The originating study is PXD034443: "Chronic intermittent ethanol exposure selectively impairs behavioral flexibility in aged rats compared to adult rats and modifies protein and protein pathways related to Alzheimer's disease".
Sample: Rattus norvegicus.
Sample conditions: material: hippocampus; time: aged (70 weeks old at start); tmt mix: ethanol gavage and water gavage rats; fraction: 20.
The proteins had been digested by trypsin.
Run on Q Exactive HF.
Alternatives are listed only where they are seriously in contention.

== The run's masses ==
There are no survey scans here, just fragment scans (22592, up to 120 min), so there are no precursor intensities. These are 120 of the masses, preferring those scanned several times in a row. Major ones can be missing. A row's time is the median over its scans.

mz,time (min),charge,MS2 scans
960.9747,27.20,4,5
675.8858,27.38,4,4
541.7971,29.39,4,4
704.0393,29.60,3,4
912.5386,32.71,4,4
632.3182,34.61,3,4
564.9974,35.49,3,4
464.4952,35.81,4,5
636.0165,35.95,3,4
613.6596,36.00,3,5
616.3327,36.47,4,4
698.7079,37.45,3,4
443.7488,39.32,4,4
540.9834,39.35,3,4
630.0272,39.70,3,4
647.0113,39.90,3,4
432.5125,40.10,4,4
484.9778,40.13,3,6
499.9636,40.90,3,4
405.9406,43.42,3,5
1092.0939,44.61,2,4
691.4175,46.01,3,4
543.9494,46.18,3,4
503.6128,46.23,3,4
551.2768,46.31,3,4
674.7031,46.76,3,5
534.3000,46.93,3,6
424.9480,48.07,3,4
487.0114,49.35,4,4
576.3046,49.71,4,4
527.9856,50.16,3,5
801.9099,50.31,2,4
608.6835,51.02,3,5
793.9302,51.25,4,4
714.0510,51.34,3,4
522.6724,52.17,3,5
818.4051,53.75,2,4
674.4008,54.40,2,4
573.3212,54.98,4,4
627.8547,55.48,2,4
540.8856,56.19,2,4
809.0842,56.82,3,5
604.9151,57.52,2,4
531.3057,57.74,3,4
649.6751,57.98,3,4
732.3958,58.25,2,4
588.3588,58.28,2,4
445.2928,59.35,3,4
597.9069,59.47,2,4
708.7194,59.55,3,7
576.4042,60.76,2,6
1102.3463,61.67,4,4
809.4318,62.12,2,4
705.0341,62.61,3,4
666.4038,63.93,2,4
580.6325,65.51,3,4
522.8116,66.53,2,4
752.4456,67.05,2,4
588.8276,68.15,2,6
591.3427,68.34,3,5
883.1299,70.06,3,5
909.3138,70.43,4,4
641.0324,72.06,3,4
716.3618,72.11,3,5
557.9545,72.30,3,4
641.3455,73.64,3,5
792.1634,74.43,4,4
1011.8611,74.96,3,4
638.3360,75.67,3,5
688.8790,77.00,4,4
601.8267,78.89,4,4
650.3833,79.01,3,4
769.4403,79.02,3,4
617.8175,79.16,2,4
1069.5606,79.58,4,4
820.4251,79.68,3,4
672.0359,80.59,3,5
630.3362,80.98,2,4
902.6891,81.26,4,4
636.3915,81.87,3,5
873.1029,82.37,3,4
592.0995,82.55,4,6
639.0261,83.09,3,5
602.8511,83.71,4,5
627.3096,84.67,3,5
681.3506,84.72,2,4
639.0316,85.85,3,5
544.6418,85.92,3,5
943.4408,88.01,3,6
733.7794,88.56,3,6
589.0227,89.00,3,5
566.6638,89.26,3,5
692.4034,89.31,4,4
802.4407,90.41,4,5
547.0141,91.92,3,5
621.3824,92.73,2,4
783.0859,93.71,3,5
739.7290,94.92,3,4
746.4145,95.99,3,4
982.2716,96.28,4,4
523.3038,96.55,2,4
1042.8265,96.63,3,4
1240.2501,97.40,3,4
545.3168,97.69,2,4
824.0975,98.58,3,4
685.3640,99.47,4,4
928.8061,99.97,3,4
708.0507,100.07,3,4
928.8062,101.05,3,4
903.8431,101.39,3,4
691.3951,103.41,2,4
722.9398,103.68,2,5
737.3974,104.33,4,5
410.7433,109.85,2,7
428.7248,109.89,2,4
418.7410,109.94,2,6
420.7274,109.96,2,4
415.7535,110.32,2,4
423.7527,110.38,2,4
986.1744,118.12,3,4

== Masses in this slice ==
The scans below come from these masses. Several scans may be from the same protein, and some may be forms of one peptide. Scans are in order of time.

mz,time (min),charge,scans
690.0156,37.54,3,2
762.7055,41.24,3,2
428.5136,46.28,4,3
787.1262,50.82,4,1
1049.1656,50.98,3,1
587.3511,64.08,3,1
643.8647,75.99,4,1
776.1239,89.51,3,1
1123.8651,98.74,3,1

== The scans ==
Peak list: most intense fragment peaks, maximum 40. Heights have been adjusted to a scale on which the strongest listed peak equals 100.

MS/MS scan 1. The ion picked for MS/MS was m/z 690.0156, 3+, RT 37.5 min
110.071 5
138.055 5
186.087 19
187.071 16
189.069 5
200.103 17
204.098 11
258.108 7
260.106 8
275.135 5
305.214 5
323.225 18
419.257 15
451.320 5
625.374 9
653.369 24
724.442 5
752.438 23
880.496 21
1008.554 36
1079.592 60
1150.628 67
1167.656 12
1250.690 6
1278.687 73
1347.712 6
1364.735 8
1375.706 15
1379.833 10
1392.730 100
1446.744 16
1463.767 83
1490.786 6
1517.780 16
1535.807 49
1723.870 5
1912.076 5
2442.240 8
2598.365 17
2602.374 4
Interpretation: [TMTpro]-NPHVQQAAQNAAMGAAQG
Confidence in the match: 99%
Peak labels: [(204.098, "y2"), (275.135, "y3"), (419.257, "b1"), (653.369, "b3"), (752.438, "b4"), (880.496, "b5"), (1008.554, "b6"), (1079.592, "b7"), (1150.628, "b8"), (1278.687, "b9"), (1392.730, "b10"), (1463.767, "b11"), (186.087, "y2-H2O"), (187.071, "y2-NH3"), (258.108, "y3-NH3"), (1375.706, "b10-NH3"), (1446.744, "b11-NH3"), (1517.780, "b12-NH3"), (625.374, "a3"), (724.442, "a4"), (1250.690, "a9"), (1364.735, "a10"), (189.069, "int. MG"), (200.103, "int. QA"), (260.106, "int. AMG"), (110.071, "imm(H)"), (305.214, "tag ion")]

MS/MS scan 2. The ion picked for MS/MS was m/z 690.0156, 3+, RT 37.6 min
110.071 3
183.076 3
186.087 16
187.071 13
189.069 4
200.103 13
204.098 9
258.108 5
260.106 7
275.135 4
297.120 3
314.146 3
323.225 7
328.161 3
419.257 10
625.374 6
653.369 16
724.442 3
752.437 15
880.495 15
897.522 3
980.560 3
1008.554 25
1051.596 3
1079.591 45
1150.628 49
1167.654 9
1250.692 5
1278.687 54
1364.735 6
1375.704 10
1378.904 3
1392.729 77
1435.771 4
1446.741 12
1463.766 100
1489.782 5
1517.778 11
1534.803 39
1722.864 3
The same precursor as scan 1 and at about the same time. Recurring here: scan 1's b6, b7, b8, b9, b10, b11, y2 and y3.
Interpretation: [TMTpro]-NPHVQQAAQNAAMGAAQG
Confidence in the match: 99%
Peak labels: [(204.098, "y2"), (275.135, "y3"), (419.257, "b1"), (653.369, "b3"), (752.437, "b4"), (880.495, "b5"), (1008.554, "b6"), (1079.591, "b7"), (1150.628, "b8"), (1278.687, "b9"), (1392.729, "b10"), (1463.766, "b11"), (1534.803, "b12"), (1722.864, "b14"), (186.087, "y2-H2O"), (187.071, "y2-NH3"), (258.108, "y3-NH3"), (328.161, "y4-H2O"), (1375.704, "b10-NH3"), (1446.741, "b11-NH3"), (1517.778, "b12-NH3"), (625.374, "a3"), (724.442, "a4"), (980.560, "a6"), (1051.596, "a7"), (1250.692, "a9"), (1364.735, "a10"), (1435.771, "a11"), (189.069, "int. MG"), (200.103, "int. QA"), (260.106, "int. AMG"), (314.146, "int. AQN"), (110.071, "imm(H)")]

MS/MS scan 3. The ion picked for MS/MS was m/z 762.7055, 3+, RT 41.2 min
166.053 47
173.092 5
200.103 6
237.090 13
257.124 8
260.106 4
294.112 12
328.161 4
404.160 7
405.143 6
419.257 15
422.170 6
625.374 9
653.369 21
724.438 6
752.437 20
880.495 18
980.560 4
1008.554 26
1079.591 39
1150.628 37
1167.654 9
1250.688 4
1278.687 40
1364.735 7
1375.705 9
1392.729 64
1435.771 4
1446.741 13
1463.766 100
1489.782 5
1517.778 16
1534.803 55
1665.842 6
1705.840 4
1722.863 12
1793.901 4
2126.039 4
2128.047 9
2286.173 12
Compared with scan 1, this peptide measures about 218.07 Da heavier. The peaks in common include that scan's b4, b5, b6, b7, b8, b9, b10 and b11. Moved by the same mass: that scan's y2 to 422.170 (y4 here).
Interpretation: [TMTpro]-NPHVQQAAQNAAMGAAQGAM[Oxidation]
Confidence in the match: 99%
Peak labels: [(166.053, "y1"), (237.090, "y2"), (294.112, "y3"), (422.170, "y4"), (419.257, "b1"), (653.369, "b3"), (752.437, "b4"), (880.495, "b5"), (1008.554, "b6"), (1079.591, "b7"), (1150.628, "b8"), (1278.687, "b9"), (1392.729, "b10"), (1463.766, "b11"), (1534.803, "b12"), (1665.842, "b13"), (1722.863, "b14"), (1793.901, "b15"), (173.092, "y2-CH4SO"), (404.160, "y4-H2O"), (405.143, "y4-NH3"), (1375.705, "b10-NH3"), (1446.741, "b11-NH3"), (1517.778, "b12-NH3"), (1705.840, "b14-NH3"), (625.374, "a3"), (724.438, "a4"), (980.560, "a6"), (1250.688, "a9"), (1364.735, "a10"), (1435.771, "a11"), (200.103, "int. QA"), (257.124, "int. QQ"), (260.106, "int. AMG"), (328.161, "int. QQA")]

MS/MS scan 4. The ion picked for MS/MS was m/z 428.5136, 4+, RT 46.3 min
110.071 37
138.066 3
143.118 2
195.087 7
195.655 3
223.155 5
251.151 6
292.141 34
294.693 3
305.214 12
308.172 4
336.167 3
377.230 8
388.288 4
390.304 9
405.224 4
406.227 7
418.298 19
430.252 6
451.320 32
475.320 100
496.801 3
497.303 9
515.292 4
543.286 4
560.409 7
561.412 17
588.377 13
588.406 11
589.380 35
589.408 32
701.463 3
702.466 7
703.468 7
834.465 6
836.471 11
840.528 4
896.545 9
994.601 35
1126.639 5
Interpretation: [TMTpro]-IGIMPGHIHK[TMTpro]
Confidence in the match: 99%
Peak labels: [(451.320, "y1"), (588.377, "y2"), (294.693, "y2++"), (701.463, "y3"), (496.801, "y6++"), (418.298, "b1"), (475.320, "b2"), (588.406, "b3"), (390.304, "a1"), (560.409, "a3"), (195.087, "int. GH"), (223.155, "int. HI-CO"), (251.151, "int. HI"), (292.141, "int. PGH"), (308.172, "int. GHI"), (405.224, "int. PGHI"), (110.071, "imm(H)"), (305.214, "tag ion")]

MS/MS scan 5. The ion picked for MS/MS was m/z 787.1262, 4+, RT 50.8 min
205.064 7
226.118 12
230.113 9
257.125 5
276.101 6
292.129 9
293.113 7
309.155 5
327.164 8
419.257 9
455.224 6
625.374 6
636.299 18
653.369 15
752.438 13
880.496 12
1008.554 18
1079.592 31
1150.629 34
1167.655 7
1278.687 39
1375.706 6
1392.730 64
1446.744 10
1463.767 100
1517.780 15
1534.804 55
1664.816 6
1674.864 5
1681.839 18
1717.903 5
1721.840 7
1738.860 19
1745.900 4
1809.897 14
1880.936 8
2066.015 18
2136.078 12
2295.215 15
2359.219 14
Compared with scan 3, this peptide measures about 859.38 Da heavier. Recurring here: scan 3's b5, b6, b7, b8, b9, b10, b11 and b12.
Interpretation: [TMTpro]-NPHVQQAAQNAAM[Oxidation]GAAQGAMNQPQTQY
Confidence in the match: 98%
Peak labels: [(636.299, "y5"), (419.257, "b1"), (653.369, "b3"), (752.438, "b4"), (880.496, "b5"), (1008.554, "b6"), (1079.592, "b7"), (1150.629, "b8"), (1278.687, "b9"), (1392.730, "b10"), (1463.767, "b11"), (1534.804, "b12"), (1681.839, "b13"), (1738.860, "b14"), (1809.897, "b15"), (1880.936, "b16"), (2066.015, "b18"), (292.129, "y2-H2O"), (293.113, "y2-NH3"), (1375.706, "b10-NH3"), (1446.744, "b11-NH3"), (1517.780, "b12-NH3"), (1664.816, "b13-NH3"), (1674.864, "b14-CH4SO"), (1721.840, "b14-NH3"), (1745.900, "b15-CH4SO"), (625.374, "a3"), (205.064, "int. M[Oxidation]G"), (226.118, "int. QP"), (230.113, "int. QT"), (257.125, "int. QQ"), (276.101, "int. AM[Oxidation]G"), (309.155, "int. PQT-H2O"), (327.164, "int. PQT"), (455.224, "int. QPQT")]

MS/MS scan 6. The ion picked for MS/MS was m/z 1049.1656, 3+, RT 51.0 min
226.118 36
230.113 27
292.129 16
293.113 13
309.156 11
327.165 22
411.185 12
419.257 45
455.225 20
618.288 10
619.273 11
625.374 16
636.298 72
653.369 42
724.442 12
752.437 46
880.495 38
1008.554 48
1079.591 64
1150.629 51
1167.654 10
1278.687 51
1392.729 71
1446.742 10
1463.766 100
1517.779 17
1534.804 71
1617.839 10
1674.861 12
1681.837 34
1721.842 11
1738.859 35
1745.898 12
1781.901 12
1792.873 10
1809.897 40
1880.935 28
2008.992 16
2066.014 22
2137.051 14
Same neutral mass as scan 5, at another charge and at about the same time. Recurring here: that scan's b11, b12, b13, b14, b15, b16, b18 and y5.
Interpretation: [TMTpro]-NPHVQQAAQNAAM[Oxidation]GAAQGAMNQPQTQY
Confidence in the match: 99%
Peak labels: [(411.185, "y3"), (636.298, "y5"), (419.257, "b1"), (653.369, "b3"), (752.437, "b4"), (880.495, "b5"), (1008.554, "b6"), (1079.591, "b7"), (1150.629, "b8"), (1278.687, "b9"), (1392.729, "b10"), (1463.766, "b11"), (1534.804, "b12"), (1681.837, "b13"), (1738.859, "b14"), (1809.897, "b15"), (1880.935, "b16"), (2008.992, "b17"), (2066.014, "b18"), (2137.051, "b19"), (292.129, "y2-H2O"), (293.113, "y2-NH3"), (618.288, "y5-H2O"), (619.273, "y5-NH3"), (1446.742, "b11-NH3"), (1517.779, "b12-NH3"), (1617.839, "b13-CH4SO"), (1674.861, "b14-CH4SO"), (1721.842, "b14-NH3"), (1745.898, "b15-CH4SO"), (1792.873, "b15-NH3"), (625.374, "a3"), (724.442, "a4"), (1781.901, "a15"), (226.118, "int. QP"), (230.113, "int. QT"), (309.156, "int. PQT-H2O"), (327.165, "int. PQT"), (455.225, "int. QPQT")]

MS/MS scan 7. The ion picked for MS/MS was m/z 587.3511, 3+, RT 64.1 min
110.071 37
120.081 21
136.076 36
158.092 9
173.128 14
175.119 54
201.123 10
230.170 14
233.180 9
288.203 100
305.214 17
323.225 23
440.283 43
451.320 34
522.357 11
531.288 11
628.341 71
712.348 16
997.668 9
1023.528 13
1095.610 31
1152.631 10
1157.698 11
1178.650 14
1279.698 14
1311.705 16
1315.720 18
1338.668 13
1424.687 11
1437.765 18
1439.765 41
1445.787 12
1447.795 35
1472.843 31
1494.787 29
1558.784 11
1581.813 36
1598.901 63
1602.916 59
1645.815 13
Interpretation: [TMTpro]-K[TMTpro]FIC[Carbamidomethyl]ISDLR
Confidence in the match: 99%
Peak labels: [(175.119, "y1"), (288.203, "y2"), (1023.528, "y8"), (997.668, "b3"), (1157.698, "b4"), (1472.843, "b7"), (158.092, "y1-NH3"), (120.081, "imm(F)"), (305.214, "tag ion")]

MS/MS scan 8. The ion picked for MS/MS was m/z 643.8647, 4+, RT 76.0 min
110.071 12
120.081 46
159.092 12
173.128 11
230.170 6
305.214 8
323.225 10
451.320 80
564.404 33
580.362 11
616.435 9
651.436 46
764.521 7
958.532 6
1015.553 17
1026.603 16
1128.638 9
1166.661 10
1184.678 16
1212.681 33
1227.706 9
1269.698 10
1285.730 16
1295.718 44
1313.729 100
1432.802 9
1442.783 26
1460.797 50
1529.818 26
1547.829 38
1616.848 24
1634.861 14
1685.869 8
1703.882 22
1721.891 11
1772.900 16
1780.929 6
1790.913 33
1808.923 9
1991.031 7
Interpretation: [TMTpro]-RPPGNISWTFSSSSLSLK[TMTpro]
Confidence in the match: 99%
Peak labels: [(451.320, "y1"), (564.404, "y2"), (651.436, "y3"), (764.521, "y4"), (1026.603, "b7"), (1212.681, "b8"), (1313.729, "b9"), (1460.797, "b10"), (1547.829, "b11"), (1634.861, "b12"), (1721.891, "b13"), (1808.923, "b14"), (1295.718, "b9-H2O"), (1442.783, "b10-H2O"), (1529.818, "b11-H2O"), (1616.848, "b12-H2O"), (1703.882, "b13-H2O"), (1790.913, "b14-H2O"), (1991.031, "b16-H2O"), (1184.678, "a8"), (1285.730, "a9"), (1432.802, "a10"), (1780.929, "a14"), (120.081, "imm(F)"), (159.092, "imm(W)"), (305.214, "tag ion")]

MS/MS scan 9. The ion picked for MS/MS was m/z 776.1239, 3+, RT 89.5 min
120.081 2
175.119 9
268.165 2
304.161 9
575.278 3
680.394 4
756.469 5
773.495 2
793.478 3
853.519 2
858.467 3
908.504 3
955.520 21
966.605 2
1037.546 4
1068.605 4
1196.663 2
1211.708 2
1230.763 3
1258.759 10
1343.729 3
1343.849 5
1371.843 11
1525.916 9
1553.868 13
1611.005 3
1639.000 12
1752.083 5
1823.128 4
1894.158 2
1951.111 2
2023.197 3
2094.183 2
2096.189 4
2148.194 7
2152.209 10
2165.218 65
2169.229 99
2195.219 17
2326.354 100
Interpretation: [TMTpro]-AQLRPLFQLPGLIAAEER
Confidence in the match: 99%
Peak labels: [(175.119, "y1"), (304.161, "y2"), (575.278, "y5"), (858.467, "y8"), (955.520, "y9"), (1068.605, "y10"), (1196.663, "y11"), (1343.729, "y12"), (1553.868, "y14"), (1951.111, "y17"), (773.495, "b4"), (1258.759, "b8"), (1371.843, "b9"), (1525.916, "b11"), (1639.000, "b12"), (1752.083, "b13"), (1823.128, "b14"), (1894.158, "b15"), (2023.197, "b16"), (756.469, "b4-NH3"), (853.519, "b5-NH3"), (966.605, "b6-NH3"), (1230.763, "a8"), (1343.849, "a9"), (1611.005, "a12"), (2326.354, "precursor"), (268.165, "int. LPG"), (120.081, "imm(F)")]

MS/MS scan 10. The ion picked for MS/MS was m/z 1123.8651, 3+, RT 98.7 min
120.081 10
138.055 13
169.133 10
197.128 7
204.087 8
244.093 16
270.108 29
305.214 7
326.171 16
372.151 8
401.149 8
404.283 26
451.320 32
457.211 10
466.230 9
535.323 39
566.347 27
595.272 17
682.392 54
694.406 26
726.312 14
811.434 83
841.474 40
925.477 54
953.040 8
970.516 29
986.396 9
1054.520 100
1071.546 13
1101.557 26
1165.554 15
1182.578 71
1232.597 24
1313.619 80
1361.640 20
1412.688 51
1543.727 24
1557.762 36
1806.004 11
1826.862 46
Interpretation: [TMTpro]-VMFENEQMVMPGDPVEMMEFQDK[TMTpro]
Confidence in the match: 99%
Peak labels: [(451.320, "y1"), (566.347, "y2"), (694.406, "y3"), (841.474, "y4"), (970.516, "y5"), (1101.557, "y6"), (1232.597, "y7"), (1361.640, "y8"), (1557.762, "y10"), (1826.862, "y13"), (404.283, "b1"), (535.323, "b2"), (682.392, "b3"), (811.434, "b4"), (925.477, "b5"), (1054.520, "b6"), (1182.578, "b7"), (1313.619, "b8"), (1412.688, "b9"), (1543.727, "b10"), (1165.554, "b7-NH3"), (169.133, "int. PV-CO"), (197.128, "int. PV"), (244.093, "int. EN"), (270.108, "int. PGD"), (326.171, "int. PVE"), (372.151, "int. NEQ"), (401.149, "int. MPGD"), (457.211, "int. PVEM"), (466.230, "int. PGDPV"), (595.272, "int. PGDPVE"), (120.081, "imm(F)"), (305.214, "tag ion")]

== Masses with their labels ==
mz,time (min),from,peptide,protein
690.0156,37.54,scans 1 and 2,[TMTpro]-NPHVQQAAQNAAMGAAQG,Scamp5
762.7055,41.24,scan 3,[TMTpro]-NPHVQQAAQNAAMGAAQGAM[Oxidation],Scamp5
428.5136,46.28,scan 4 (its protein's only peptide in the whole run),[TMTpro]-IGIMPGHIHK[TMTpro],Suclg1 (rests on one peptide)
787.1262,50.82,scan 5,[TMTpro]-NPHVQQAAQNAAM[Oxidation]GAAQGAMNQPQTQY,Scamp5
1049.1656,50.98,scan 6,[TMTpro]-NPHVQQAAQNAAM[Oxidation]GAAQGAMNQPQTQY,Scamp5
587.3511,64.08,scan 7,[TMTpro]-K[TMTpro]FIC[Carbamidomethyl]ISDLR,Prpf8
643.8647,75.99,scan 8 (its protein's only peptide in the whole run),[TMTpro]-RPPGNISWTFSSSSLSLK[TMTpro],Cntn2 (rests on one peptide)
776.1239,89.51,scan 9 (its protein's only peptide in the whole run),[TMTpro]-AQLRPLFQLPGLIAAEER,Ppp1r3g (rests on one peptide)
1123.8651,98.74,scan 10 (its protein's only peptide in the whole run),[TMTpro]-VMFENEQMVMPGDPVEMMEFQDK[TMTpro],Atg2b (rests on one peptide)

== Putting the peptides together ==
- Scans 1, 2, 3, 5 and 6: 3 peptides of Secretory carrier-associated membrane protein 5 (Scamp5, Q9JKE3). These scans cover residues 197-223 of its 235 residues.